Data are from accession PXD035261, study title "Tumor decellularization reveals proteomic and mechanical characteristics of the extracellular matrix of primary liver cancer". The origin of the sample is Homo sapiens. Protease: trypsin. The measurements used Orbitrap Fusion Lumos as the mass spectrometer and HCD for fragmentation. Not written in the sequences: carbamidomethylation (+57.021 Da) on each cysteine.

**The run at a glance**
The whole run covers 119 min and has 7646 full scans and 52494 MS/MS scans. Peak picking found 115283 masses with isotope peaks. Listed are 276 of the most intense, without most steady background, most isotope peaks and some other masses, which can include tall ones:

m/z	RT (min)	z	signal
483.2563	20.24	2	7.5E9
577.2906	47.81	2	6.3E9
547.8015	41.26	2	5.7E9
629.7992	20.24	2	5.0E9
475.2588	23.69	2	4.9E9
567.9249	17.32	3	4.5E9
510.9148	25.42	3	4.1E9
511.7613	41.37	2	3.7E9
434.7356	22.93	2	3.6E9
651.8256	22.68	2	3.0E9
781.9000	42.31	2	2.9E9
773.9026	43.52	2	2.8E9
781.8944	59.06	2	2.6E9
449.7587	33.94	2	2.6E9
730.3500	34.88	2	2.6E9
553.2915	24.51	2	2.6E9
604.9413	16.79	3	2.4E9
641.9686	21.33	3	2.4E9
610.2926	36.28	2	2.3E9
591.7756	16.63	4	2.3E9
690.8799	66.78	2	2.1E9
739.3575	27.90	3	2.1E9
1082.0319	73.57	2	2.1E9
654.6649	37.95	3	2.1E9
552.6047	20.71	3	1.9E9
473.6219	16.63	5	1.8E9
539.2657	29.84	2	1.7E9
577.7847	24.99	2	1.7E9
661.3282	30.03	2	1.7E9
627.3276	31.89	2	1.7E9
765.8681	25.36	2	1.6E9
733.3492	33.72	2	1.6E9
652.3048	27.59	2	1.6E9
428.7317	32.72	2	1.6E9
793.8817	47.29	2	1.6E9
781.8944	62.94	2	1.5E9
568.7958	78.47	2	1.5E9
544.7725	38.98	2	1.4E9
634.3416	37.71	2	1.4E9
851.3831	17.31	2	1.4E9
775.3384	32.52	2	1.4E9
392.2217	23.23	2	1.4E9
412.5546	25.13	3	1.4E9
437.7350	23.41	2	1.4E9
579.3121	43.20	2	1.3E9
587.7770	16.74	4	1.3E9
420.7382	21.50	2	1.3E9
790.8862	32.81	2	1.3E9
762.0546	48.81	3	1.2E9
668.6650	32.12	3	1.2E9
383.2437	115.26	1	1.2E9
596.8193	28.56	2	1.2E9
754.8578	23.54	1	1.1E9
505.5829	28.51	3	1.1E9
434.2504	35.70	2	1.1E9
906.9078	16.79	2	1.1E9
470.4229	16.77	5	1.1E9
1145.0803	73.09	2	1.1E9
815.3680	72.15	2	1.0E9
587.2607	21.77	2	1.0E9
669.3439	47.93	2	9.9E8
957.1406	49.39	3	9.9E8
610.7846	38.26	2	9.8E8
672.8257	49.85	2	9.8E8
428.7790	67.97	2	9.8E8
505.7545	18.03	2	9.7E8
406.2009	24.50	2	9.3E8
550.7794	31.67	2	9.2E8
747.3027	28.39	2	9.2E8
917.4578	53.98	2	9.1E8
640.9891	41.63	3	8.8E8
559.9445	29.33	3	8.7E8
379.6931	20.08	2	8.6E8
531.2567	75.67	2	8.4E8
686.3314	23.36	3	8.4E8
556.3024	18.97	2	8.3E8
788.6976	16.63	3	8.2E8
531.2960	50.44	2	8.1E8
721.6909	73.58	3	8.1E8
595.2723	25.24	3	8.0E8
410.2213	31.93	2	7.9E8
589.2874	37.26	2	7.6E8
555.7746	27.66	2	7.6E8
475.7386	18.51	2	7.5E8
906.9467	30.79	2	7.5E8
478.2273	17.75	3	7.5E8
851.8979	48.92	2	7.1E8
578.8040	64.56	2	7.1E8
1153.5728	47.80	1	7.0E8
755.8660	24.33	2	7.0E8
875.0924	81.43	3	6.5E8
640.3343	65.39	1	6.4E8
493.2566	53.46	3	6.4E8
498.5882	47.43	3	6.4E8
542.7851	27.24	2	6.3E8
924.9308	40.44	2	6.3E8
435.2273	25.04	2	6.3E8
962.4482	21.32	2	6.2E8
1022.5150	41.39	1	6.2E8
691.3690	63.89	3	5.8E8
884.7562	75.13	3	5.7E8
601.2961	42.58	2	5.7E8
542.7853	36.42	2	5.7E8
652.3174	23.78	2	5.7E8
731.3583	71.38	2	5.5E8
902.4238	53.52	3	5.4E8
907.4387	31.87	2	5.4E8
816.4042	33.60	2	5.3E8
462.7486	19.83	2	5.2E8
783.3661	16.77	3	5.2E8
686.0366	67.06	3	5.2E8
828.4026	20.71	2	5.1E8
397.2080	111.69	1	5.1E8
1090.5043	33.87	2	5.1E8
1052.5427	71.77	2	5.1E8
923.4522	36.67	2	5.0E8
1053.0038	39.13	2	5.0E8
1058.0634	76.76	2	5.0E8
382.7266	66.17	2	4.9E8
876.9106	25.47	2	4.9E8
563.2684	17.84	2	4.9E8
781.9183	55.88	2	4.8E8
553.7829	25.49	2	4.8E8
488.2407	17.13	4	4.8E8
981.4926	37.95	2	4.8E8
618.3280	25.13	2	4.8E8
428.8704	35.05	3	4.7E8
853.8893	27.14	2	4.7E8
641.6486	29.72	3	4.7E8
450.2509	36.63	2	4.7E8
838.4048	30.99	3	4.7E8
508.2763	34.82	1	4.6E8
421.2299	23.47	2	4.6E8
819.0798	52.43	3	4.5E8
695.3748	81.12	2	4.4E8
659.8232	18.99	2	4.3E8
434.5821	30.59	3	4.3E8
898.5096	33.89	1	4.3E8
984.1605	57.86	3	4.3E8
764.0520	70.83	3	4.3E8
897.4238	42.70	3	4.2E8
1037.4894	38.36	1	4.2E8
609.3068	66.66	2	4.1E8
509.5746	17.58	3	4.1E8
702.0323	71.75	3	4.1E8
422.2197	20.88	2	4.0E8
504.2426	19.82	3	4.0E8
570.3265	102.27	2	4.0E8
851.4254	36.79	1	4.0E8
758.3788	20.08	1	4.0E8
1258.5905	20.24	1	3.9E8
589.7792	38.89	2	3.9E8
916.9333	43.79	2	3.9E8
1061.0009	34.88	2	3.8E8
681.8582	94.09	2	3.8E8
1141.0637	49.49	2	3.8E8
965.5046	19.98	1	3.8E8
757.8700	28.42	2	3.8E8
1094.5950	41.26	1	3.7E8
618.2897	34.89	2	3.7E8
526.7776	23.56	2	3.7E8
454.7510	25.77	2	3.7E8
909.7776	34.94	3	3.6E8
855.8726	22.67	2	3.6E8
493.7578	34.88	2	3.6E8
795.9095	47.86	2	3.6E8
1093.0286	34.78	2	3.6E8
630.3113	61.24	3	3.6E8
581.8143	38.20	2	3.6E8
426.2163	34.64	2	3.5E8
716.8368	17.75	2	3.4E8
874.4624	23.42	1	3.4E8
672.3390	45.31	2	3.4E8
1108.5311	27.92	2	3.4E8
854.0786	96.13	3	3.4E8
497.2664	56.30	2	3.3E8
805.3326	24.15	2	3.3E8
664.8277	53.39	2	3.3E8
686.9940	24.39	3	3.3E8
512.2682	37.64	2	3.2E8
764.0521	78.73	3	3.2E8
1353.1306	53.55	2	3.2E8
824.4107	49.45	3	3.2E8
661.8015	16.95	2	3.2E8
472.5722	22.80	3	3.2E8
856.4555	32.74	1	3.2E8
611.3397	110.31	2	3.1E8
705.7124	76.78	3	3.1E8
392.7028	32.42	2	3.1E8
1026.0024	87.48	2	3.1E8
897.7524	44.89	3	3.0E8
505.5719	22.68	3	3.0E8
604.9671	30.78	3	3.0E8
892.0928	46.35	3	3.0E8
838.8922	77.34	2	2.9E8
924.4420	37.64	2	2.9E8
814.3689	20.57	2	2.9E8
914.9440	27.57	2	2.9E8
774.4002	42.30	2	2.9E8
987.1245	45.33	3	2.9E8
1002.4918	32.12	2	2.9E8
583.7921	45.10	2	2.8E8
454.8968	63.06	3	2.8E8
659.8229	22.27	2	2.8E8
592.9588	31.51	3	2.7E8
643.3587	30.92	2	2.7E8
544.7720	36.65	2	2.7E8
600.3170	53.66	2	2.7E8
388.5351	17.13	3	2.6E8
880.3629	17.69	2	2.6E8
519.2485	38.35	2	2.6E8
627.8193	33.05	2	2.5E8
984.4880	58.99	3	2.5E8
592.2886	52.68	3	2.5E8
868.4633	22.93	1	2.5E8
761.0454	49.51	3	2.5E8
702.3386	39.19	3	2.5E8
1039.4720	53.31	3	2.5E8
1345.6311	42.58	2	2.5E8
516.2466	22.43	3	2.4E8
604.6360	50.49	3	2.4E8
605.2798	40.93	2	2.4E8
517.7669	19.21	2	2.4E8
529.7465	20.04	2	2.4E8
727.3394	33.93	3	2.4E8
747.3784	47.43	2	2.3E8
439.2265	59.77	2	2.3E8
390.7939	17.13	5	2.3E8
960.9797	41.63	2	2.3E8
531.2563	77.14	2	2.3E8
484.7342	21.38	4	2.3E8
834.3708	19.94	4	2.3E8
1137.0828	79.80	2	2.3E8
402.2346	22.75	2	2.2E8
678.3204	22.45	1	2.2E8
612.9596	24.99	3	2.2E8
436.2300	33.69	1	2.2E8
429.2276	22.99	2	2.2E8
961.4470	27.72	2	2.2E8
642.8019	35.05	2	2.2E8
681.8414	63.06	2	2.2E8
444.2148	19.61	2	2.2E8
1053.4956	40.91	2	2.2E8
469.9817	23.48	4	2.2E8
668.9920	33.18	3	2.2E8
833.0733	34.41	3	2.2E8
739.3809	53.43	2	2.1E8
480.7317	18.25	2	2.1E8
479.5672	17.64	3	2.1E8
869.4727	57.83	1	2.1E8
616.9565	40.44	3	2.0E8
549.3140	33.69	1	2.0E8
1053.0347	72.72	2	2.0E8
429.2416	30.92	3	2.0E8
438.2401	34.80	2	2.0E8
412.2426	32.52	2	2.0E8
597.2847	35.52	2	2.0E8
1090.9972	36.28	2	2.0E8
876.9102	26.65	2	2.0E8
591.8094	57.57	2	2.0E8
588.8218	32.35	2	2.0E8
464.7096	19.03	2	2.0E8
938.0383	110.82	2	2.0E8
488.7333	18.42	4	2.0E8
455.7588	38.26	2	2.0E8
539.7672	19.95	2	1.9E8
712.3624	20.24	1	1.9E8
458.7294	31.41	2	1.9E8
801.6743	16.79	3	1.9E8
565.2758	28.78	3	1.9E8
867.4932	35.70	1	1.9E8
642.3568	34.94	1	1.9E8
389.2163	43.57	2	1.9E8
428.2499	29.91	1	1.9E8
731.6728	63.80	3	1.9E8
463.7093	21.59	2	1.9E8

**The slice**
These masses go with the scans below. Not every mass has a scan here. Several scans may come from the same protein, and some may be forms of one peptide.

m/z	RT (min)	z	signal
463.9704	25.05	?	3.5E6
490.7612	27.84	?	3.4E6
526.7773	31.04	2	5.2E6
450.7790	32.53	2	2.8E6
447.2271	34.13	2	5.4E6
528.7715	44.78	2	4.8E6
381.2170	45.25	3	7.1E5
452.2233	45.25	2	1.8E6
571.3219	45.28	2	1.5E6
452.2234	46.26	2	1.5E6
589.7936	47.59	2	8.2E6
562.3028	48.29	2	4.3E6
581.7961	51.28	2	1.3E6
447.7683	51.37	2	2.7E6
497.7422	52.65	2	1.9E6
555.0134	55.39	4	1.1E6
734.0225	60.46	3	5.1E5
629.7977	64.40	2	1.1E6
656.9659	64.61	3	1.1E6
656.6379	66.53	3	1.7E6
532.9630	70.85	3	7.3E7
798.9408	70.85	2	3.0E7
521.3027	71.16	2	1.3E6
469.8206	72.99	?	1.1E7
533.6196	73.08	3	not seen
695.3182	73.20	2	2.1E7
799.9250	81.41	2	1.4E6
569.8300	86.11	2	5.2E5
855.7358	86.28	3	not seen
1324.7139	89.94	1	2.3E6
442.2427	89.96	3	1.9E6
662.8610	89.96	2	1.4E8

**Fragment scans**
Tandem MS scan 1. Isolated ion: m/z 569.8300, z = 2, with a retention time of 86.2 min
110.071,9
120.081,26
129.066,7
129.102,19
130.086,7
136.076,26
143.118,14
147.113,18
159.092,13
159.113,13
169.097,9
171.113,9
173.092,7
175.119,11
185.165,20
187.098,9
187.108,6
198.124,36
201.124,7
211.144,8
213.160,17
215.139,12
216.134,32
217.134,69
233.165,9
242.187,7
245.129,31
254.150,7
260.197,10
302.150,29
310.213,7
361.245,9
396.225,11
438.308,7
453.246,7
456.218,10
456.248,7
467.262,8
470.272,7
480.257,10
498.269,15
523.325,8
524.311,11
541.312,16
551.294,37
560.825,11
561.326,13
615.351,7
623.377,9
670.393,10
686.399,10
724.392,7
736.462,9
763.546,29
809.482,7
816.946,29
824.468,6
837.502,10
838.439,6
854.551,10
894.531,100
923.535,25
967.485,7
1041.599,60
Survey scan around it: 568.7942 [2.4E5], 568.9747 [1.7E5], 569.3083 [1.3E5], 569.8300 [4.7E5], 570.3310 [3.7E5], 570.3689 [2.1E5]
Match: PFGTLVYTIK
Probability correct: 99%
Also possible: n/a
Source protein: Metalloproteinase inhibitor 3 (TIMP3, P35625)
Assignments:
m/z 120.081: F immonium
m/z 129.102: y_1-H2O
m/z 130.086: y_1-NH3
m/z 136.076: Y immonium
m/z 147.113: y_1
m/z 185.165: internal LV-CO
m/z 213.160: internal LV
m/z 215.139: internal TL
m/z 217.134: a_2
m/z 242.187: y_2-H2O
m/z 245.129: b_2
m/z 260.197: y_2
m/z 302.150: b_3
m/z 361.245: y_3
m/z 498.269: b_5-H2O
m/z 524.311: y_4
m/z 560.825: precursor-H2O++
m/z 561.326: precursor-H2O++ isotope
m/z 615.351: b_6
m/z 623.377: y_5
m/z 736.462: y_6
m/z 837.502: y_7
m/z 894.531: y_8
m/z 1041.599: y_9

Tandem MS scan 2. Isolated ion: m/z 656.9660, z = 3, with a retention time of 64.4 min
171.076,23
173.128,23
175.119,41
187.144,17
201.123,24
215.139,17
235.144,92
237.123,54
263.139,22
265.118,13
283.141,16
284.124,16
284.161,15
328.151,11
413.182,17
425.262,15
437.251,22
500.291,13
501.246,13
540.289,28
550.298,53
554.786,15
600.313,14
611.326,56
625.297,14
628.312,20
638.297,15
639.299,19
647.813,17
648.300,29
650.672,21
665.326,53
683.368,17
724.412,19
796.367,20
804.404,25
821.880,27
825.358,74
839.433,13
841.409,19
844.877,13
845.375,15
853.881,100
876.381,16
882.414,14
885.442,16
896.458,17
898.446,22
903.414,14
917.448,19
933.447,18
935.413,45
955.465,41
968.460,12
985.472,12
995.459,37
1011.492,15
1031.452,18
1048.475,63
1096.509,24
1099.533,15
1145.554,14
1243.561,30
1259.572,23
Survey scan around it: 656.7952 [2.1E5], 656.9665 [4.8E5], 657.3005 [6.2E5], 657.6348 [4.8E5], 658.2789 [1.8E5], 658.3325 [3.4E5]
Match: VYDGKM[+15.9949]YTGLCN[+0.9840]FVER
Probability correct: 99%
Also possible: n/a
Source protein: Metalloproteinase inhibitor 3 (TIMP3, P35625)
Assignments:
m/z 175.119: y_1
m/z 235.144: a_2
m/z 237.123: internal YT-CO
m/z 263.139: b_2
m/z 265.118: internal YT
m/z 413.182: y_6++
m/z 550.298: y_4
m/z 648.300: y_5-NH3
m/z 665.326: y_5
m/z 796.367: y_13++
m/z 821.880: y_14-CH4SO++
m/z 825.358: y_6
m/z 844.877: y_14-H2O++
m/z 845.375: y_14-NH3++
m/z 853.881: y_14++
m/z 903.414: y_15-CH4SO++
m/z 935.413: y_15++
m/z 995.459: y_8
m/z 1031.452: b_9
m/z 1096.509: y_9
m/z 1259.572: y_10

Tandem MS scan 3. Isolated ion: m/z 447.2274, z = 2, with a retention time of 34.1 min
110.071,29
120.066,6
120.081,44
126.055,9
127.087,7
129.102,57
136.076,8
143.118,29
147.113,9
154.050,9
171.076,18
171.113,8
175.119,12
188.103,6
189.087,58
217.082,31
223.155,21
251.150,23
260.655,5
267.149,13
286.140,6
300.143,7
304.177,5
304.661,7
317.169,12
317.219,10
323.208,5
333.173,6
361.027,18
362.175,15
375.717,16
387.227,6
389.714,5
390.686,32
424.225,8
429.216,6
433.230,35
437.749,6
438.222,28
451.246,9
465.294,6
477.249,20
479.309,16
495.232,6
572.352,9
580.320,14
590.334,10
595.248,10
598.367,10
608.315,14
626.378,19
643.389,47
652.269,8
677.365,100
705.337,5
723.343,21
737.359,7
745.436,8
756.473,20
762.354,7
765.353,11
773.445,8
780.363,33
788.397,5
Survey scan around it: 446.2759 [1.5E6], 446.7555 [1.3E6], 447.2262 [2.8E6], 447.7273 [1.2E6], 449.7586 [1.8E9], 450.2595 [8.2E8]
Match: SESLCGLK
Probability correct: 90%
Also possible: n/a
Source protein: Metalloproteinase inhibitor 3 (TIMP3, P35625)
Assignments:
m/z 129.102: y_1-H2O
m/z 147.113: y_1
m/z 189.087: a_2
m/z 217.082: b_2
m/z 317.219: y_3
m/z 438.222: precursor-H2O++
m/z 477.249: y_4
m/z 590.334: y_5
m/z 677.365: y_6
m/z 788.397: y_7-H2O

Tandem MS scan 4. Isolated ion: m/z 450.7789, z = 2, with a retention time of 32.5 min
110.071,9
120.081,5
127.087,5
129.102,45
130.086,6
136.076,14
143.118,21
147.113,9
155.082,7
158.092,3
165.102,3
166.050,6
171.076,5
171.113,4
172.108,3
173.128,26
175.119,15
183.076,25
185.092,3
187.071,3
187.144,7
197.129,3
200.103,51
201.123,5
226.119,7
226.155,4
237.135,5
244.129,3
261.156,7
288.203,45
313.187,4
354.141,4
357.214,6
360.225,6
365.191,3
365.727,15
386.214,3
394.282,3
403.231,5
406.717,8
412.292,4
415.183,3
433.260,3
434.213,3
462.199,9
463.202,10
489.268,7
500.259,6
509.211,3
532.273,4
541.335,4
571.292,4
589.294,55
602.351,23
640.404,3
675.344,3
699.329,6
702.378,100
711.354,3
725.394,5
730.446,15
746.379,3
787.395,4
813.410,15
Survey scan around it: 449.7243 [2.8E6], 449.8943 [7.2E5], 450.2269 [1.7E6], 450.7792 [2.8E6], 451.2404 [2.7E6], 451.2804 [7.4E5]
Match: GLKLEVNK
Probability correct: 99%
Also possible: n/a
Source protein: Metalloproteinase inhibitor 3 (TIMP3, P35625)
Assignments:
m/z 129.102: y_1-H2O
m/z 130.086: y_1-NH3
m/z 143.118: a_2
m/z 147.113: y_1
m/z 171.113: b_2
m/z 244.129: y_2-NH3
m/z 261.156: y_2
m/z 357.214: y_6-NH3++
m/z 360.225: y_3
m/z 365.727: y_6++
m/z 394.282: b_4-H2O
m/z 412.292: b_4
m/z 489.268: y_4
m/z 541.335: b_5
m/z 602.351: y_5
m/z 640.404: b_6
m/z 730.446: y_6

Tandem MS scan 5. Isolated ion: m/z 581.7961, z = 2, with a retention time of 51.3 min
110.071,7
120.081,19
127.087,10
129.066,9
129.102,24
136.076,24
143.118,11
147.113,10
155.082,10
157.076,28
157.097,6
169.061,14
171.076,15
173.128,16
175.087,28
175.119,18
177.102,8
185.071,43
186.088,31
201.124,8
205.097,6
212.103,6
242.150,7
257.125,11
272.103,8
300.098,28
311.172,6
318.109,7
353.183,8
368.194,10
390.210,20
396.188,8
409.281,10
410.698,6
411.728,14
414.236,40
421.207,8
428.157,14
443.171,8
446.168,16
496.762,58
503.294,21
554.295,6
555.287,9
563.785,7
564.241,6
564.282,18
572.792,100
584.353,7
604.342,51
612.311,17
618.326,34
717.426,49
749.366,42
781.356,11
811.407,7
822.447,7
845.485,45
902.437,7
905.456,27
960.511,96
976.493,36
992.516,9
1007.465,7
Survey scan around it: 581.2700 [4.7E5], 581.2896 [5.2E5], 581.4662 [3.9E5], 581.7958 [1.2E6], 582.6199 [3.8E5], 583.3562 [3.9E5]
Match: W[+15.9949]DQLTLSQR
Probability correct: 75%
Also possible: n/a
Source protein: Metalloproteinase inhibitor 3 (TIMP3, P35625), if the peptide is right
Assignments:
m/z 173.128: internal LS-CO
m/z 175.087: a_1
m/z 175.119: y_1
m/z 201.124: internal LS
m/z 242.150: internal QL
m/z 300.098: b_2-H2O
m/z 318.109: b_2
m/z 390.210: y_3
m/z 428.157: b_3-H2O
m/z 446.168: b_3
m/z 503.294: y_4
m/z 572.792: precursor-H2O++
m/z 604.342: y_5
m/z 717.426: y_6
m/z 845.485: y_7
m/z 960.511: y_8

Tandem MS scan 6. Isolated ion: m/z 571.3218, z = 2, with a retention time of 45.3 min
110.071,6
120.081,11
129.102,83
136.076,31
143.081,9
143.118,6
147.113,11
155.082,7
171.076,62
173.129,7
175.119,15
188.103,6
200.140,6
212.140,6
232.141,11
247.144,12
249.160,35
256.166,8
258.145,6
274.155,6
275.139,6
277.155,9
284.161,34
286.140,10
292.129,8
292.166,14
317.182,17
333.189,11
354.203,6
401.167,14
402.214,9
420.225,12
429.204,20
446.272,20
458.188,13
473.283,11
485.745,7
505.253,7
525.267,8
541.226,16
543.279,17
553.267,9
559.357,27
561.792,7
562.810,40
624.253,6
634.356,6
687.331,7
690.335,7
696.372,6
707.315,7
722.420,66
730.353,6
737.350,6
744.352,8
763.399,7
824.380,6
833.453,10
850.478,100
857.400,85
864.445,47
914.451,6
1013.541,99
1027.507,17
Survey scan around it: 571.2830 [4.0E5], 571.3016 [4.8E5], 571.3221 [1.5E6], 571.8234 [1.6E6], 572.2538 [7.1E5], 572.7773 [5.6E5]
Match: KYQYLLTGR
Probability correct: 99%
Also possible: n/a
Source protein: Metalloproteinase inhibitor 3 (TIMP3, P35625)
Assignments:
m/z 136.076: Y immonium
m/z 175.119: y_1
m/z 232.141: y_2
m/z 249.160: internal YL-CO
m/z 274.155: b_2-H2O
m/z 275.139: b_2-NH3
m/z 277.155: internal YL
m/z 292.129: internal YQ
m/z 292.166: b_2
m/z 333.189: y_3
m/z 402.214: b_3-H2O
m/z 420.225: b_3
m/z 446.272: y_4
m/z 559.357: y_5
m/z 562.810: precursor-NH3++
m/z 696.372: b_5
m/z 722.420: y_6
m/z 833.453: y_7-NH3
m/z 850.478: y_7
m/z 1013.541: y_8

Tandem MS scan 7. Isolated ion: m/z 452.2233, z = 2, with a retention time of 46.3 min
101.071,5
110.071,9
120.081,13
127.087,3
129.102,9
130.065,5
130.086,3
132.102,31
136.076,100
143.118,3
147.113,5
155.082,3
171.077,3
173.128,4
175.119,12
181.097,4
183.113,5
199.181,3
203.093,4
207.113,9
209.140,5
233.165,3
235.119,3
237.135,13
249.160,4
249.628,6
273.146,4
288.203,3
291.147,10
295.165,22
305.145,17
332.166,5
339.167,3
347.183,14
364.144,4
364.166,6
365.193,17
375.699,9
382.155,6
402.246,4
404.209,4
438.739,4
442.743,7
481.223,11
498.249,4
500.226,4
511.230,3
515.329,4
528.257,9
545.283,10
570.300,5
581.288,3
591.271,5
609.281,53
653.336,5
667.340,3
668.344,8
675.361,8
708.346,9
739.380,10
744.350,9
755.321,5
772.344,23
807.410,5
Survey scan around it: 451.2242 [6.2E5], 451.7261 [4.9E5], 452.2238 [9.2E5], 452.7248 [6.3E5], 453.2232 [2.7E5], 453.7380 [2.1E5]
Match: M[+15.9949]PHVQYI
Probability correct: 75%
Also possible: MP[+15.9949]HVQYI, probability 15%
The fragments leave the site open.
Source protein: Metalloproteinase inhibitor 3 (TIMP3, P35625)
Assignments under the best match:
m/z 101.071: Q immonium
m/z 110.071: H immonium
m/z 132.102: y_1
m/z 136.076: Y immonium
m/z 181.097: b_2-CH4SO
m/z 209.140: internal HV-CO
m/z 235.119: internal PH
m/z 237.135: internal HV
m/z 295.165: y_2
m/z 305.145: b_5++
m/z 364.144: b_3-H2O
m/z 365.193: internal HVQ
m/z 382.155: b_3
m/z 481.223: b_4
m/z 528.257: internal HVQY
m/z 545.283: b_5-CH4SO
m/z 581.288: a_5
m/z 591.271: b_5-H2O
m/z 609.281: b_5
m/z 708.346: b_6-CH4SO
m/z 739.380: y_6-NH3
m/z 744.350: a_6
m/z 755.321: b_6-NH3
m/z 772.344: b_6

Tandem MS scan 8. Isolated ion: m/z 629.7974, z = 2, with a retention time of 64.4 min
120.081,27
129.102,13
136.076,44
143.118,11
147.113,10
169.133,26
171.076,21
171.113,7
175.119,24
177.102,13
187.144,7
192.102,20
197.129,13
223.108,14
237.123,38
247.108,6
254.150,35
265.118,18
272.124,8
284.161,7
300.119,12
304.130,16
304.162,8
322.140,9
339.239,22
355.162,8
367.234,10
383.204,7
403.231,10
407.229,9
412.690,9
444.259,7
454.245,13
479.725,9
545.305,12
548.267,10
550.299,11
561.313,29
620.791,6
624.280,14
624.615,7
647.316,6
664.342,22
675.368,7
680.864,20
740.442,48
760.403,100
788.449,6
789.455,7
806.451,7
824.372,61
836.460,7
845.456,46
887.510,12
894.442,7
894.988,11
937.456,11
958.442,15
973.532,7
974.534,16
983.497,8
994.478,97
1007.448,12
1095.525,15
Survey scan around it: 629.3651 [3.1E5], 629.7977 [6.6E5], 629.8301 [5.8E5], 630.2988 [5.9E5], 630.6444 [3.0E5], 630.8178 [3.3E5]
Match: YTGLCNFVER
Probability correct: 99%
Also possible: n/a
Source protein: Metalloproteinase inhibitor 3 (TIMP3, P35625)
Assignments:
m/z 120.081: F immonium
m/z 136.076: Y immonium
m/z 175.119: y_1
m/z 237.123: a_2
m/z 247.108: b_2-H2O
m/z 265.118: b_2
m/z 304.130: b_3-H2O
m/z 304.162: y_2
m/z 322.140: b_3
m/z 403.231: y_3
m/z 412.690: y_6++
m/z 548.267: y_9++
m/z 550.299: y_4
m/z 620.791: precursor-H2O++
m/z 647.316: y_5-NH3
m/z 664.342: y_5
m/z 824.372: y_6
m/z 937.456: y_7
m/z 994.478: y_8
m/z 1095.525: y_9

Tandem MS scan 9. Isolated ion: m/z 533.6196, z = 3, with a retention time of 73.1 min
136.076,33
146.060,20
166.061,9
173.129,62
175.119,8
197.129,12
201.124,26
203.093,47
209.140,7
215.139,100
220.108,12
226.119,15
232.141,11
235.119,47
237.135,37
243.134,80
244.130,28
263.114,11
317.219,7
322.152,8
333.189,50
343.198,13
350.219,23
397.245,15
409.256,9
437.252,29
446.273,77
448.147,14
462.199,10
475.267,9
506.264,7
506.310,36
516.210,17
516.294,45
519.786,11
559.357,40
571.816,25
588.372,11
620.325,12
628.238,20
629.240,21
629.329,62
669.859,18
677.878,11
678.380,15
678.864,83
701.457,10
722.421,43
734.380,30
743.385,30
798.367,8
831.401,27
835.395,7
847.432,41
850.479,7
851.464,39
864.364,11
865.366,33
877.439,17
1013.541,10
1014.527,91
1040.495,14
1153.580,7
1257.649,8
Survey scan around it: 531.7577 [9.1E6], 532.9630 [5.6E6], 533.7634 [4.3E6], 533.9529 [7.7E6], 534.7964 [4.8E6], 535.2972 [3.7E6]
Relative to scan 6, this peptide measures about 457.21 Da heavier. The peaks in common include scan 6's y_1, y_2, y_3, y_4, y_5 and y_6. Moved by the same mass: that scan's b_3 to 877.439 (b_7 here), b_5 to 1153.580 (b_9 here).
Match: LEVN[+0.9840]KYQ[+0.9840]YLLTGR
Probability correct: 99%
Also possible: n/a
Source protein: Metalloproteinase inhibitor 3 (TIMP3, P35625)
Assignments:
m/z 136.076: Y immonium
m/z 175.119: y_1
m/z 215.139: a_2
m/z 232.141: y_2
m/z 243.134: b_2
m/z 244.130: internal N[+0.9840]K
m/z 333.189: y_3
m/z 343.198: internal VN[+0.9840]K
m/z 446.273: y_4
m/z 506.264: internal VN[+0.9840]KY
m/z 559.357: y_5
m/z 571.816: y_9++
m/z 620.325: y_10-H2O++
m/z 629.329: y_10++
m/z 669.859: y_11-H2O++
m/z 678.864: y_11++
m/z 722.421: y_6
m/z 734.380: y_12-H2O++
m/z 743.385: y_12++
m/z 851.464: y_7
m/z 877.439: b_7
m/z 1014.527: y_8
m/z 1040.495: b_8
m/z 1153.580: b_9
m/z 1257.649: y_10

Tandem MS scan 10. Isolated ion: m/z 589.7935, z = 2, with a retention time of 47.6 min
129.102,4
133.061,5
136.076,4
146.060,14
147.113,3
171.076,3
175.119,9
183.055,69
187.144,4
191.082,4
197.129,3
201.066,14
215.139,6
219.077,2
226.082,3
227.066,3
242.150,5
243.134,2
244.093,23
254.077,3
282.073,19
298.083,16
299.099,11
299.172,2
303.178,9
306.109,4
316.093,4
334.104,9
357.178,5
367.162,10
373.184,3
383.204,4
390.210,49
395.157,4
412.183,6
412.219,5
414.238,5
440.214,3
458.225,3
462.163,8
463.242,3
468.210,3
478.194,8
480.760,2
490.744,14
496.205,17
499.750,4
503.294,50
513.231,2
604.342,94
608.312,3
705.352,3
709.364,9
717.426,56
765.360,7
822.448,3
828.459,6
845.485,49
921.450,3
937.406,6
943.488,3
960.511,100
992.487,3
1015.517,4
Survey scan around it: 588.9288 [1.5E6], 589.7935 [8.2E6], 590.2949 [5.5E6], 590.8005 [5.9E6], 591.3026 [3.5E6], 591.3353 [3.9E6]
Match: W[+31.9898]DQLTLSQR
Probability correct: 90%
Also possible: n/a
Source protein: Metalloproteinase inhibitor 3 (TIMP3, P35625)
Assignments:
m/z 175.119: y_1
m/z 187.144: internal LT-CO
m/z 191.082: a_1
m/z 197.129: internal LT-H2O
m/z 215.139: internal LT
m/z 242.150: internal QL
m/z 244.093: internal DQ
m/z 303.178: y_2
m/z 306.109: a_2
m/z 316.093: b_2-H2O
m/z 334.104: b_2
m/z 357.178: internal DQL
m/z 373.184: y_3-NH3
m/z 390.210: y_3
m/z 414.238: y_7-H2O++
m/z 458.225: internal DQLT
m/z 462.163: b_3
m/z 480.760: y_8++
m/z 503.294: y_4
m/z 604.342: y_5
m/z 717.426: y_6
m/z 828.459: y_7-NH3
m/z 845.485: y_7
m/z 943.488: y_8-NH3
m/z 960.511: y_8

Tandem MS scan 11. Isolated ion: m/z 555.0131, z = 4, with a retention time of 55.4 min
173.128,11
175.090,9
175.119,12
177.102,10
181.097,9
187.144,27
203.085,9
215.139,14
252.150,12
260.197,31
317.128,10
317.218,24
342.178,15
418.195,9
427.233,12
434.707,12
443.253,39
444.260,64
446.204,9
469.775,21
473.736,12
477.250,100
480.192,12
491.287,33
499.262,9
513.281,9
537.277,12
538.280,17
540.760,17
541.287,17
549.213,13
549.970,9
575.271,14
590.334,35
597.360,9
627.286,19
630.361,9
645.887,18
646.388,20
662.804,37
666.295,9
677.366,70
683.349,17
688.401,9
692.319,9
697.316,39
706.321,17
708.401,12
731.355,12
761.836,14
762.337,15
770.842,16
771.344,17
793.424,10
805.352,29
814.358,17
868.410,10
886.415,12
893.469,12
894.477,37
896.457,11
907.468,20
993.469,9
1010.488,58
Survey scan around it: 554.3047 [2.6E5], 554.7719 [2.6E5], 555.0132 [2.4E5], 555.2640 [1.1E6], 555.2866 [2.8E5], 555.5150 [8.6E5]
Relative to scan 3, this peptide measures about 1323.58 Da heavier. Shared peaks include scan 3's y_3, y_4, y_5 and y_6.
Match: MP[+15.9949]HVQ[+0.9840]YIHTEASESLCGLK
Probability correct: 50%
Also possible: M[+15.9949]PHVQ[+0.9840]YIHTEASESLCGLK, probability 40%
The fragments leave the site open.
Source protein: Metalloproteinase inhibitor 3 (TIMP3, P35625)
Assignments under the best match:
m/z 260.197: y_2
m/z 317.218: y_3
m/z 434.707: b_7-H2O++
m/z 473.736: y_9-H2O++
m/z 477.250: y_4
m/z 590.334: y_5
m/z 627.286: b_10++
m/z 662.804: b_11++
m/z 677.366: y_6
m/z 697.316: b_12-H2O++
m/z 706.321: b_12++
m/z 761.836: b_13-H2O++
m/z 762.337: b_13-H2O++ isotope
m/z 770.842: b_13++
m/z 771.344: b_13++ isotope
m/z 805.352: b_14-H2O++
m/z 814.358: b_14++
m/z 868.410: b_7-H2O
m/z 886.415: b_7

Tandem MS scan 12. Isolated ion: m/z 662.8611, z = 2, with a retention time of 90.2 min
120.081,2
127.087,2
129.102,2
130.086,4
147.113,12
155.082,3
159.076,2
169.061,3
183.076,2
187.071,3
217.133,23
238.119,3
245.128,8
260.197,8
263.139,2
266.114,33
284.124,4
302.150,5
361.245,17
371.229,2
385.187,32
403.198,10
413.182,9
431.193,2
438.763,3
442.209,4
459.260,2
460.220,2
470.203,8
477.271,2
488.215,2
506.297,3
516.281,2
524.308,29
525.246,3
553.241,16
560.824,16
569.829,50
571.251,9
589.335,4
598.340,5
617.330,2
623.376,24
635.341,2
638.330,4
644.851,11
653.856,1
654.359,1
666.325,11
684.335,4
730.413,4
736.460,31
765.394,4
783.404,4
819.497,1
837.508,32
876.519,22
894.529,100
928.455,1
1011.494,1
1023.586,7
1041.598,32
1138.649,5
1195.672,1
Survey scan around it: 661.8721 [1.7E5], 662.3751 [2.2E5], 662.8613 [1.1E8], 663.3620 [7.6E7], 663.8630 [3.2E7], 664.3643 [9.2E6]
Compared with scan 1, the neutral mass is about 186.06 Da heavier. The peaks in common include scan 1's y_2, y_3, y_4, y_5, y_6, y_7, y_8 and y_9. Shifted by that mass: that scan's b_2 to 431.193 (b_4 here), b_3 to 488.215 (b_5 here).
Match: EGPFGTLVYTIK
Probability correct: 99%
Also possible: n/a
Source protein: Metalloproteinase inhibitor 3 (TIMP3, P35625)
Assignments:
m/z 120.081: F immonium
m/z 127.087: internal GP-CO
m/z 129.102: y_1-H2O
m/z 130.086: y_1-NH3
m/z 147.113: y_1
m/z 155.082: internal GP
m/z 159.076: a_2
m/z 169.061: b_2-H2O
m/z 187.071: b_2
m/z 217.133: internal PF-CO
m/z 245.128: internal PF
m/z 260.197: y_2
m/z 263.139: internal VY
m/z 266.114: b_3-H2O
m/z 284.124: b_3
m/z 302.150: internal GPF
m/z 361.245: y_3
m/z 371.229: internal GTLV
m/z 403.198: a_4
m/z 413.182: b_4-H2O
m/z 431.193: b_4
m/z 438.763: y_8-H2O++
m/z 460.220: a_5
m/z 470.203: b_5-H2O
m/z 477.271: internal TLVY
m/z 488.215: b_5
m/z 506.297: y_4-H2O
m/z 516.281: internal PFGTL
m/z 524.308: y_4
m/z 560.824: y_10-H2O++
m/z 569.829: y_10++
m/z 571.251: b_6-H2O
m/z 589.335: y_11-H2O++
m/z 598.340: y_11++
m/z 623.376: y_5
m/z 653.856: precursor-H2O++
m/z 654.359: precursor-H2O++ isotope
m/z 684.335: b_7-H2O
m/z 736.460: y_6
m/z 783.404: b_8-H2O
m/z 819.497: y_7-H2O
m/z 837.508: y_7
m/z 876.519: y_8-H2O
m/z 894.529: y_8
m/z 1023.586: y_9-H2O
m/z 1041.598: y_9
m/z 1138.649: y_10
m/z 1195.672: y_11

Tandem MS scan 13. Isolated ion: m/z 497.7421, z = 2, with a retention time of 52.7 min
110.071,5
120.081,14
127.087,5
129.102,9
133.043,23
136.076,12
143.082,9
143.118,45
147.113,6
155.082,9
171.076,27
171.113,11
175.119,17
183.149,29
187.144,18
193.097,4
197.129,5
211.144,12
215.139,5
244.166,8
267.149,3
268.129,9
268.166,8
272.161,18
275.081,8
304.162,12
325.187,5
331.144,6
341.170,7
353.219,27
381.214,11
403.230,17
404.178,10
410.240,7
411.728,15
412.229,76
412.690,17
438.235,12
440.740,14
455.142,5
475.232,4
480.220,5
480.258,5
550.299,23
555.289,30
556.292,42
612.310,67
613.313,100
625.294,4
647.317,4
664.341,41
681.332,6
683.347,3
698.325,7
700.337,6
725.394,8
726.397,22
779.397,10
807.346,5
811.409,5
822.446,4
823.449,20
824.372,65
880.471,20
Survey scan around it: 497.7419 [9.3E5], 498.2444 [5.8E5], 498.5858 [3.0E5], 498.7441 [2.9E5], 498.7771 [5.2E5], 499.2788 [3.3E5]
Compared with scan 8, the neutral mass is about 264.11 Da lighter. Shared peaks include that scan's y_1, y_2, y_3, y_4, y_5, y_6 and y_6++.
Match: GLCNFVER
Probability correct: 99%
Also possible: n/a
Source protein: Metalloproteinase inhibitor 3 (TIMP3, P35625)
Assignments:
m/z 120.081: F immonium
m/z 133.043: C(cam) immonium
m/z 143.118: a_2
m/z 171.113: b_2
m/z 175.119: y_1
m/z 304.162: y_2
m/z 331.144: b_3
m/z 403.230: y_3
m/z 404.178: y_6-NH3++
m/z 412.690: y_6++
m/z 550.299: y_4
m/z 647.317: y_5-NH3
m/z 664.341: y_5
m/z 807.346: y_6-NH3
m/z 824.372: y_6

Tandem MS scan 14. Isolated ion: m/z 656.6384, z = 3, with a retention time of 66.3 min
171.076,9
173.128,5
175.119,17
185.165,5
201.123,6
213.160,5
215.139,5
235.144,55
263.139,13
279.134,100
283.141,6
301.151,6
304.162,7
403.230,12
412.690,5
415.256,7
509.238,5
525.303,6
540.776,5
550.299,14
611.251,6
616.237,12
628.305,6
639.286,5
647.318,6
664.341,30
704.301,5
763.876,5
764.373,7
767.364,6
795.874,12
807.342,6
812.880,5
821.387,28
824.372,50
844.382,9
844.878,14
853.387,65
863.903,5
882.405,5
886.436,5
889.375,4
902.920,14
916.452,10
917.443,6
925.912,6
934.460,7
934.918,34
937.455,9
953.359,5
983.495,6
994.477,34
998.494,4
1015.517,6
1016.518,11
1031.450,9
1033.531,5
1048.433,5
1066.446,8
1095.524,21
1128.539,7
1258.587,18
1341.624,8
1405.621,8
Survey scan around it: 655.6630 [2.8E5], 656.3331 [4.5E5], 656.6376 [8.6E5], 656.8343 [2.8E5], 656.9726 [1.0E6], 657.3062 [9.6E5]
Relative to scan 2, the neutral mass is about 0.98 Da lighter. Recurring here: scan 2's b_2, b_9, y_1 and y_4. Shifted by that mass, divided by the ion's charge: that scan's y_5 to 664.341, y_6 to 824.372, y_6++ to 412.690, y_8 to 994.477, y_9 to 1095.524.
Match: VYDGKM[+15.9949]YTGLCNFVER
Probability correct: 99%
Also possible: n/a
Source protein: Metalloproteinase inhibitor 3 (TIMP3, P35625)
Assignments:
m/z 175.119: y_1
m/z 235.144: a_2
m/z 263.139: b_2
m/z 301.151: internal DGK
m/z 304.162: y_2
m/z 403.230: y_3
m/z 412.690: y_6++
m/z 550.299: y_4
m/z 647.318: y_5-NH3
m/z 664.341: y_5
m/z 763.876: y_13-CH4SO++
m/z 764.373: y_13-CH4SO++ isotope
m/z 767.364: y_12++
m/z 795.874: y_13++
m/z 807.342: y_6-NH3
m/z 821.387: y_14-CH4SO++
m/z 824.372: y_6
m/z 844.382: y_14-H2O++
m/z 844.878: y_14-NH3++
m/z 853.387: y_14++
m/z 902.920: y_15-CH4SO++
m/z 925.912: y_15-H2O++
m/z 934.918: y_15++
m/z 937.455: y_7
m/z 994.477: y_8
m/z 1031.450: b_9
m/z 1095.524: y_9
m/z 1258.587: y_10
m/z 1341.624: y_11-CH4SO
m/z 1405.621: y_11

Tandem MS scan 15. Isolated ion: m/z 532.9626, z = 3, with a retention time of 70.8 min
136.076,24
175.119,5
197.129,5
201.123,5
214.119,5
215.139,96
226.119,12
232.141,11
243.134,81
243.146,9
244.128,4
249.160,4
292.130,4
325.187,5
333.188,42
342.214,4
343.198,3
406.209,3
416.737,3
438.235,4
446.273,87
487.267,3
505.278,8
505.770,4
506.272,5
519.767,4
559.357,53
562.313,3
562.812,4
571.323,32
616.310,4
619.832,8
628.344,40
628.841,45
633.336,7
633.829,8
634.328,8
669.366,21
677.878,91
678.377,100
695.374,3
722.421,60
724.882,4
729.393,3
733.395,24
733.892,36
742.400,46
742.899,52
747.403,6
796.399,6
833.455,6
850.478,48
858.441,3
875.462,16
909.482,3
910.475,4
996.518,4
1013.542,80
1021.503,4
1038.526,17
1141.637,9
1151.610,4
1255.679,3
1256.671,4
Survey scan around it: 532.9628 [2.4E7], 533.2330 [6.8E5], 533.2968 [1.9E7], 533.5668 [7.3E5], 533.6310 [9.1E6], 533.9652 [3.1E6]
Compared with scan 9, the neutral mass is about 1.97 Da lighter. The peaks in common include scan 9's b_2, y_1, y_2, y_3, y_4, y_5 and y_6. Moved by the same mass, divided by the ion's charge: scan 9's b_7 to 875.462, b_8 to 1038.526, b_9 to 1151.610, y_10 to 1255.679, y_10++ to 628.344.
Match: LEVNKYQYLLTGR
Probability correct: 99%
Also possible: n/a
Source protein: Metalloproteinase inhibitor 3 (TIMP3, P35625)
Assignments:
m/z 136.076: Y immonium
m/z 175.119: y_1
m/z 214.119: internal VN
m/z 215.139: a_2
m/z 232.141: y_2
m/z 243.134: b_2
m/z 243.146: internal NK
m/z 292.130: internal YQ
m/z 333.188: y_3
m/z 342.214: internal VNK
m/z 406.209: internal NKY
m/z 416.737: y_7-H2O++
m/z 438.235: b_7++
m/z 446.273: y_4
m/z 505.278: internal VNKY
m/z 519.767: b_8++
m/z 559.357: y_5
m/z 562.313: y_9-H2O++
m/z 562.812: y_9-NH3++
m/z 571.323: y_9++
m/z 619.832: y_10-NH3++
m/z 628.344: y_10++
m/z 628.841: y_10++ isotope
m/z 669.366: y_11-NH3++
m/z 677.878: y_11++
m/z 678.377: y_11++ isotope
m/z 722.421: y_6
m/z 729.393: b_6-H2O
m/z 733.395: y_12-H2O++
m/z 733.892: y_12-NH3++
m/z 742.400: y_12++
m/z 742.899: y_12++ isotope
m/z 747.403: b_6
m/z 833.455: y_7-NH3
m/z 850.478: y_7
m/z 858.441: b_7-NH3
m/z 875.462: b_7
m/z 996.518: y_8-NH3
m/z 1013.542: y_8
m/z 1021.503: b_8-NH3
m/z 1038.526: b_8
m/z 1141.637: y_9
m/z 1151.610: b_9
m/z 1255.679: y_10
m/z 1256.671: y_10 isotope

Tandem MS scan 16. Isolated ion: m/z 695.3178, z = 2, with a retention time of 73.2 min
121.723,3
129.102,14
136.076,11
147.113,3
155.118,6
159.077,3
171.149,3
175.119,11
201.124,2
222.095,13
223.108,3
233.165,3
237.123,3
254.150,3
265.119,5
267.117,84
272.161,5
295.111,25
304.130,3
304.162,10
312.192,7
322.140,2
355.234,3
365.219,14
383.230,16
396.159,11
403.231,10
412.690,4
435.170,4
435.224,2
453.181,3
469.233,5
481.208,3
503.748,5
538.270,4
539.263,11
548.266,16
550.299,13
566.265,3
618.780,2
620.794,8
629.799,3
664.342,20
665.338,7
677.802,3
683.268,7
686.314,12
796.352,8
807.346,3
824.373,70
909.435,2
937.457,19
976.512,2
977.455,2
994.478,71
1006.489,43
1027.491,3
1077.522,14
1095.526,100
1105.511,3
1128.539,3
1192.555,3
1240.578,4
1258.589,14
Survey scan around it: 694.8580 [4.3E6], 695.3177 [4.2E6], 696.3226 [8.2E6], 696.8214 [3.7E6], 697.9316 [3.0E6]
Against scan 8, the neutral mass is about 131.04 Da heavier. Shared peaks include that scan's y_4, y_5, y_6, y_6++, y_7, y_8, y_9 and y_9++. Moved by the same mass: that scan's b_2 to 396.159 (b_3 here), b_3 to 453.181 (b_4 here).
Match: MYTGLCNFVER
Probability correct: 99%
Also possible: n/a
Source protein: Metalloproteinase inhibitor 3 (TIMP3, P35625)
Assignments:
m/z 136.076: Y immonium
m/z 159.077: internal TG
m/z 175.119: y_1
m/z 237.123: internal YT-CO
m/z 254.150: internal TGL-H2O
m/z 265.119: internal YT
m/z 267.117: a_2
m/z 272.161: internal TGL
m/z 295.111: b_2
m/z 304.130: internal YTG-H2O
m/z 304.162: y_2
m/z 322.140: internal YTG
m/z 396.159: b_3
m/z 403.231: y_3
m/z 412.690: y_6++
m/z 435.170: b_4-H2O
m/z 435.224: internal YTGL
m/z 453.181: b_4
m/z 469.233: y_7++
m/z 538.270: a_5
m/z 539.263: y_9-H2O++
m/z 548.266: y_9++
m/z 550.299: y_4
m/z 566.265: b_5
m/z 620.794: y_10-H2O++
m/z 629.799: y_10++
m/z 664.342: y_5
m/z 686.314: precursor-H2O++
m/z 807.346: y_6-NH3
m/z 824.373: y_6
m/z 937.457: y_7
m/z 977.455: y_8-NH3
m/z 994.478: y_8
m/z 1077.522: y_9-H2O
m/z 1095.526: y_9
m/z 1240.578: y_10-H2O
m/z 1258.589: y_10

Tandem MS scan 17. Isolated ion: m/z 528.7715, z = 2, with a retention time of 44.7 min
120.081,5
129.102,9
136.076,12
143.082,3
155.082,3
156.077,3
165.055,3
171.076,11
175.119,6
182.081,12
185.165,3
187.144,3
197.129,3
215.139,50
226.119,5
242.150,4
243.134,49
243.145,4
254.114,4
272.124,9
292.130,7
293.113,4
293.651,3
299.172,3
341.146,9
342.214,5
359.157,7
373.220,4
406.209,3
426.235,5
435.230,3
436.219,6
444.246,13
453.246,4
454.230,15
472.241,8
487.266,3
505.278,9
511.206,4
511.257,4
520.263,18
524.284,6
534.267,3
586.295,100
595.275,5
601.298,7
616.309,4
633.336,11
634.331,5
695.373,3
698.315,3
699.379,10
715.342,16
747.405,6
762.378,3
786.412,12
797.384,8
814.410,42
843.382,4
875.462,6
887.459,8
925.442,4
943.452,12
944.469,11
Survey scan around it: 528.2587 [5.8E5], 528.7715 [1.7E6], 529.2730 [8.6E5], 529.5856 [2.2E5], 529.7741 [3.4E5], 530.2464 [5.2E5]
Compared with scan 15, the neutral mass is about 540.34 Da lighter. Shared peaks include scan 15's b_2, b_6 and b_7. Moved by the same mass: that scan's y_6 to 182.081 (y_1 here), y_9 to 601.298 (y_4 here), y_10 to 715.342 (y_5 here).
Match: LEVNKYQY
Probability correct: 99%
Also possible: n/a
Source protein: Metalloproteinase inhibitor 3 (TIMP3, P35625)
Assignments:
m/z 136.076: Y immonium
m/z 182.081: y_1
m/z 215.139: a_2
m/z 243.134: b_2
m/z 243.145: internal NK
m/z 292.130: y_2-H2O
m/z 293.113: y_2-NH3
m/z 342.214: internal VNK
m/z 406.209: internal NKY
m/z 505.278: internal VNKY
m/z 520.263: precursor-NH3++
m/z 534.267: internal NKYQ
m/z 601.298: y_4
m/z 698.315: y_5-NH3
m/z 715.342: y_5
m/z 747.405: b_6
m/z 797.384: y_6-NH3
m/z 814.410: y_6
m/z 875.462: b_7
m/z 925.442: y_7-H2O
m/z 943.452: y_7

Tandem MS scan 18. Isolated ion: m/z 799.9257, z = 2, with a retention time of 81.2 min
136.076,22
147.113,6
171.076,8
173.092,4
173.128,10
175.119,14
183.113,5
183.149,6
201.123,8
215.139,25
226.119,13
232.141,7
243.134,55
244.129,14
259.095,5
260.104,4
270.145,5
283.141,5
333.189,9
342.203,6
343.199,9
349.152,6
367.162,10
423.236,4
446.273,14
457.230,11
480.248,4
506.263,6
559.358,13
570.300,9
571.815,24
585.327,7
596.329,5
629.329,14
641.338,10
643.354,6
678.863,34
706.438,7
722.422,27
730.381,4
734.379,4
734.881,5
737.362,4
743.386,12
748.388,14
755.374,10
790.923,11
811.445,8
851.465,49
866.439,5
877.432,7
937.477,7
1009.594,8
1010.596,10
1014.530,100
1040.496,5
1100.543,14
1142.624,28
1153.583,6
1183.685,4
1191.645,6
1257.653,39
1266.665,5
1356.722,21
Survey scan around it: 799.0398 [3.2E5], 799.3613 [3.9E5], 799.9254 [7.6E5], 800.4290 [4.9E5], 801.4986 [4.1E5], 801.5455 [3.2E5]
The same neutral mass as scan 9, in a different charge state, but 8 min later. Recurring here: that scan's y_6, y_7, y_8, y_9++, y_10, y_10++, y_11++ and y_12++.
Match: LEVN[+0.9840]KYQ[+0.9840]YLLTGR
Probability correct: 99%
Also possible: n/a
Source protein: Metalloproteinase inhibitor 3 (TIMP3, P35625)
Assignments:
m/z 136.076: Y immonium
m/z 175.119: y_1
m/z 215.139: a_2
m/z 232.141: y_2
m/z 243.134: b_2
m/z 244.129: internal N[+0.9840]K
m/z 333.189: y_3
m/z 342.203: b_3
m/z 343.199: internal VN[+0.9840]K
m/z 446.273: y_4
m/z 457.230: b_4
m/z 506.263: internal VN[+0.9840]KY
m/z 559.358: y_5
m/z 571.815: y_9++
m/z 585.327: b_5
m/z 629.329: y_10++
m/z 678.863: y_11++
m/z 722.422: y_6
m/z 730.381: b_6-H2O
m/z 734.379: y_12-H2O++
m/z 734.881: y_12-H2O++ isotope
m/z 743.386: y_12++
m/z 748.388: b_6
m/z 790.923: precursor-H2O++
m/z 851.465: y_7
m/z 877.432: b_7
m/z 1014.530: y_8
m/z 1040.496: b_8
m/z 1142.624: y_9
m/z 1153.583: b_9
m/z 1257.653: y_10
m/z 1266.665: b_10
m/z 1356.722: y_11

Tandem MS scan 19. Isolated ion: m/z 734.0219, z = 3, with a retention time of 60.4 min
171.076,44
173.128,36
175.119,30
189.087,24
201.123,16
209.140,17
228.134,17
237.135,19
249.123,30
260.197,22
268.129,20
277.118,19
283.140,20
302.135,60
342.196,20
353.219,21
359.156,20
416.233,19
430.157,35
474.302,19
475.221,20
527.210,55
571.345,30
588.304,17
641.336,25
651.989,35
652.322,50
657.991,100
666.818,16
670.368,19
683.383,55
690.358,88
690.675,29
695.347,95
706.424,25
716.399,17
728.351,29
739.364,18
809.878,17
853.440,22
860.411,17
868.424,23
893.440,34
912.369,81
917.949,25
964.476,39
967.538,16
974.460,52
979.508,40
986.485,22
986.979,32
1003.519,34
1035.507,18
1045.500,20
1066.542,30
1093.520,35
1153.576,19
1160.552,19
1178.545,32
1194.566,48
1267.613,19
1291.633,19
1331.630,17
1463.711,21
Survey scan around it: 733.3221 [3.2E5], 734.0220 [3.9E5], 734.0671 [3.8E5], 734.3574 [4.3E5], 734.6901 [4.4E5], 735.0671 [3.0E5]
Match: MPHVQYIHTEASESLCGLK
Probability correct: 90%
Also possible: n/a
Source protein: Metalloproteinase inhibitor 3 (TIMP3, P35625)
Assignments:
m/z 260.197: y_2
m/z 657.991: y_17+++
m/z 728.351: precursor-NH3+++
m/z 868.424: y_15++
m/z 893.440: y_8
m/z 917.949: y_16++
m/z 964.476: y_9
m/z 986.485: y_17++
m/z 986.979: y_17++ isotope
m/z 1093.520: y_10
m/z 1194.566: y_11
m/z 1331.630: y_12

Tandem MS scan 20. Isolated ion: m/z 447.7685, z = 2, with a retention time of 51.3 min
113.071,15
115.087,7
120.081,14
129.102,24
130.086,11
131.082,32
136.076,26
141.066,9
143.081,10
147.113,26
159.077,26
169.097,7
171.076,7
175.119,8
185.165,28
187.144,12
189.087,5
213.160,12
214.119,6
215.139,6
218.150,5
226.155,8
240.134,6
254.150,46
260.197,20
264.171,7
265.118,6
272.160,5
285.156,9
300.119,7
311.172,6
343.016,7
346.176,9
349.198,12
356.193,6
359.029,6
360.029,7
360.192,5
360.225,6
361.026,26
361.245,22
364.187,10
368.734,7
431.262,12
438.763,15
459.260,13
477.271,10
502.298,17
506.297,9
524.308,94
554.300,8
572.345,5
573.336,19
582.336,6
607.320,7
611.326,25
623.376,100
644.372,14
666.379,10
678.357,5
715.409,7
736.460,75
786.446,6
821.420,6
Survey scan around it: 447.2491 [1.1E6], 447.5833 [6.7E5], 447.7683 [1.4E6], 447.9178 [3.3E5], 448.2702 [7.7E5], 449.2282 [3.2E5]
Compared with scan 1, this peptide measures about 244.12 Da lighter. Shared peaks include scan 1's y_1, y_2, y_3, y_4, y_5 and y_6.
Match: GTLVYTIK
Probability correct: 99%
Also possible: n/a
Source protein: Metalloproteinase inhibitor 3 (TIMP3, P35625)
Assignments:
m/z 129.102: y_1-H2O
m/z 130.086: y_1-NH3
m/z 131.082: a_2
m/z 136.076: Y immonium
m/z 141.066: b_2-H2O
m/z 147.113: y_1
m/z 159.077: b_2
m/z 185.165: internal LV-CO
m/z 187.144: internal TL-CO
m/z 213.160: internal LV
m/z 215.139: internal TL
m/z 254.150: b_3-H2O
m/z 260.197: y_2
m/z 265.118: internal YT
m/z 272.160: b_3
m/z 346.176: internal VYT-H2O
m/z 360.225: y_6-NH3++
m/z 361.245: y_3
m/z 364.187: internal VYT
m/z 368.734: y_6++
m/z 438.763: precursor-H2O++
m/z 477.271: internal TLVY
m/z 506.297: y_4-H2O
m/z 524.308: y_4
m/z 623.376: y_5
m/z 736.460: y_6

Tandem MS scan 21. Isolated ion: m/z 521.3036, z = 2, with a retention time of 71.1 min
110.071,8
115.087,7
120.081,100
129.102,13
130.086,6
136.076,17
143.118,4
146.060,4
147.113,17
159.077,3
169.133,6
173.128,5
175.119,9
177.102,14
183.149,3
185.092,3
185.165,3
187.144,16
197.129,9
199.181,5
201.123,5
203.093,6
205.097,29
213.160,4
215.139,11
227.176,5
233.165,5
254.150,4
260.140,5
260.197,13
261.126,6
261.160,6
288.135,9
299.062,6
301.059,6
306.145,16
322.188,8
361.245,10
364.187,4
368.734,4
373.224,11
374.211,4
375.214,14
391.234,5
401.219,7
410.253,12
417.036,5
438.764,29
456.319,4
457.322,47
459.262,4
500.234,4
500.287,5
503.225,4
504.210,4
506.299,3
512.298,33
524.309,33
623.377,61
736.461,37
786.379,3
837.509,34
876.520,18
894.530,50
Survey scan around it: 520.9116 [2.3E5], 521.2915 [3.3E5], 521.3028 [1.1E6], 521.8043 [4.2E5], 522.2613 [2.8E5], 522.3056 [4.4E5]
Against scan 1, this peptide measures about 97.05 Da lighter. Shared peaks include that scan's y_1, y_2, y_3, y_4, y_5, y_6, y_7 and y_8. Shifted by that mass: scan 1's b_3 to 205.097 (b_2 here).
Match: FGTLVYTIK
Probability correct: 99%
Also possible: n/a
Source protein: Metalloproteinase inhibitor 3 (TIMP3, P35625)
Assignments:
m/z 120.081: F immonium
m/z 129.102: y_1-H2O
m/z 130.086: y_1-NH3
m/z 136.076: Y immonium
m/z 147.113: y_1
m/z 159.077: internal GT
m/z 177.102: a_2
m/z 185.165: internal LV-CO
m/z 187.144: internal TL-CO
m/z 197.129: internal TL-H2O
m/z 205.097: b_2
m/z 213.160: internal LV
m/z 215.139: internal TL
m/z 260.197: y_2
m/z 288.135: b_3-H2O
m/z 306.145: b_3
m/z 361.245: y_3
m/z 364.187: internal VYT
m/z 368.734: y_6++
m/z 401.219: b_4-H2O
m/z 410.253: y_7-H2O++
m/z 438.764: y_8-H2O++
m/z 500.287: b_5-H2O
m/z 506.299: y_4-H2O
m/z 512.298: precursor-H2O++
m/z 524.309: y_4
m/z 623.377: y_5
m/z 736.461: y_6
m/z 837.509: y_7
m/z 876.520: y_8-H2O
m/z 894.530: y_8

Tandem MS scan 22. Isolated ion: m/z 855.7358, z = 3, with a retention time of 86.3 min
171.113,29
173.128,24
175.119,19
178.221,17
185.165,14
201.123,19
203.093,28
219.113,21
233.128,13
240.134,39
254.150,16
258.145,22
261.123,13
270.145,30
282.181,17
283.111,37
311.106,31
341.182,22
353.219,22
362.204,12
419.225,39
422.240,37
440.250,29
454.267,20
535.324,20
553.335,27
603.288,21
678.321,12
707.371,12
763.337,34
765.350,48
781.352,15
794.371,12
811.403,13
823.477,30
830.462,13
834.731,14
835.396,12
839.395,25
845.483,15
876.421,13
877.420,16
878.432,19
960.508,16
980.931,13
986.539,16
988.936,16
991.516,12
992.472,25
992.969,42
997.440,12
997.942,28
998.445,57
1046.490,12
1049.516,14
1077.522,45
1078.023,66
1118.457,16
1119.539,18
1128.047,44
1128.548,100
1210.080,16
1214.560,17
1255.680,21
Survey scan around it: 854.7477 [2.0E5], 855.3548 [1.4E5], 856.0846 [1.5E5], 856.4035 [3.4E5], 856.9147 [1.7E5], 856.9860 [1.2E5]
Match: M[+15.9949]YTGLCNFVERW[+31.9898]DQLTLSQR
Probability correct: 35%
Also possible: n/a
Source protein: Metalloproteinase inhibitor 3 (TIMP3, P35625), if the peptide is right
Assignments:
m/z 175.119: y_1
m/z 283.111: a_2
m/z 311.106: b_2
m/z 845.483: y_7
m/z 960.508: y_8
m/z 992.472: y_15++
m/z 992.969: y_15++ isotope
m/z 1077.522: y_17++
m/z 1078.023: y_17++ isotope
m/z 1119.539: y_18-NH3++
m/z 1128.047: y_18++
m/z 1128.548: y_18++ isotope

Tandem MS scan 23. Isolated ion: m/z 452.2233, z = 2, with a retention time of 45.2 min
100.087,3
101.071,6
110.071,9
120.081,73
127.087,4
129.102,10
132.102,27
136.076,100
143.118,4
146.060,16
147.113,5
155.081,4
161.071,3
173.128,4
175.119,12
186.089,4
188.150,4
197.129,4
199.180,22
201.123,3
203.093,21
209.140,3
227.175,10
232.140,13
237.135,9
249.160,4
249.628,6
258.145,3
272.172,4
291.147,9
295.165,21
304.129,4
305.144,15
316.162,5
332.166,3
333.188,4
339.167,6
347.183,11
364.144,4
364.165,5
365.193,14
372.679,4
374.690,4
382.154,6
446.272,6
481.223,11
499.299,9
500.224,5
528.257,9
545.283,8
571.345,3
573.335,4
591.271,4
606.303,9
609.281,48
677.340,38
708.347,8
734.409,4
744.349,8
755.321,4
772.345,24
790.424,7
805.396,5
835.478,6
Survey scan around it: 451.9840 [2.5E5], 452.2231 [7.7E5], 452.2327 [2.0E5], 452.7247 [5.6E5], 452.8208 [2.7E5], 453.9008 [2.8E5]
Match: M[+15.9949]PHVQYI
Probability correct: 55%
Also possible: MP[+15.9949]HVQYI, probability 35%
The fragments leave the site open.
Source protein: Metalloproteinase inhibitor 3 (TIMP3, P35625)
Assignments under the best match:
m/z 101.071: Q immonium
m/z 110.071: H immonium
m/z 132.102: y_1
m/z 136.076: Y immonium
m/z 295.165: y_2
m/z 305.144: b_5++
m/z 364.144: b_3-H2O
m/z 365.193: internal HVQ
m/z 382.154: b_3
m/z 481.223: b_4
m/z 528.257: internal HVQY
m/z 545.283: b_5-CH4SO
m/z 591.271: b_5-H2O
m/z 609.281: b_5
m/z 708.347: b_6-CH4SO
m/z 744.349: a_6
m/z 755.321: b_6-NH3
m/z 772.345: b_6

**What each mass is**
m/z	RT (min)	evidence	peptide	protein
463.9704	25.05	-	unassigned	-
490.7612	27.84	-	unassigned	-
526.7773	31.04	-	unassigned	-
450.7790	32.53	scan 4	GLKLEVNK	TIMP3
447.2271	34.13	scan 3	SESLCGLK	TIMP3
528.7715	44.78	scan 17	LEVNKYQY	TIMP3
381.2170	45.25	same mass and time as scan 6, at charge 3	KYQYLLTGR	TIMP3
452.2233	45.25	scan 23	M[+15.9949]PHVQYI (site uncertain)	TIMP3
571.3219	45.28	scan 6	KYQYLLTGR	TIMP3
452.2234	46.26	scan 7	M[+15.9949]PHVQYI (site uncertain)	TIMP3
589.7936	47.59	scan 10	W[+31.9898]DQLTLSQR	TIMP3
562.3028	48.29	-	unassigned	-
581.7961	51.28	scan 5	W[+15.9949]DQLTLSQR (uncertain)	TIMP3, if the peptide is right
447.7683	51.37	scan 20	GTLVYTIK	TIMP3
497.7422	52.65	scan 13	GLCNFVER	TIMP3
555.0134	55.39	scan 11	MP[+15.9949]HVQ[+0.9840]YIHTEASESLCGLK (site uncertain)	TIMP3
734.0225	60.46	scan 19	MPHVQYIHTEASESLCGLK	TIMP3
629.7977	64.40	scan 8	YTGLCNFVER	TIMP3
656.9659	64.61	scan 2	VYDGKM[+15.9949]YTGLCN[+0.9840]FVER	TIMP3
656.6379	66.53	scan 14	VYDGKM[+15.9949]YTGLCNFVER	TIMP3
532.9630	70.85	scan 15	LEVNKYQYLLTGR	TIMP3
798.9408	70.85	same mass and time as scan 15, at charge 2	LEVNKYQYLLTGR	TIMP3
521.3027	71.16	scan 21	FGTLVYTIK	TIMP3
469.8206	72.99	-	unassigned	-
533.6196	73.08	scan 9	LEVN[+0.9840]KYQ[+0.9840]YLLTGR	TIMP3
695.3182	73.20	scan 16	MYTGLCNFVER	TIMP3
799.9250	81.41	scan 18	LEVN[+0.9840]KYQ[+0.9840]YLLTGR	TIMP3
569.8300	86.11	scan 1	PFGTLVYTIK	TIMP3
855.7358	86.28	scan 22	M[+15.9949]YTGLCNFVERW[+31.9898]DQLTLSQR (only a guess)	TIMP3, if the peptide is right
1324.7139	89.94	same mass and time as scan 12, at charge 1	EGPFGTLVYTIK	TIMP3
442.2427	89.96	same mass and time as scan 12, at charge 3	EGPFGTLVYTIK	TIMP3
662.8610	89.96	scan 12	EGPFGTLVYTIK	TIMP3

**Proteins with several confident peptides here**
- Scans 1, 2, 3, 4, 6, 7, 8, 9, 10, 11, 12, 13, 14, 15, 16, 17, 18, 19, 20, 21 and 23: 16 peptides of Metalloproteinase inhibitor 3 (TIMP3, P35625). These scans cover residues 54-65 and 76-132 of its 211 residues. Scans 5 and 22 may belong here too.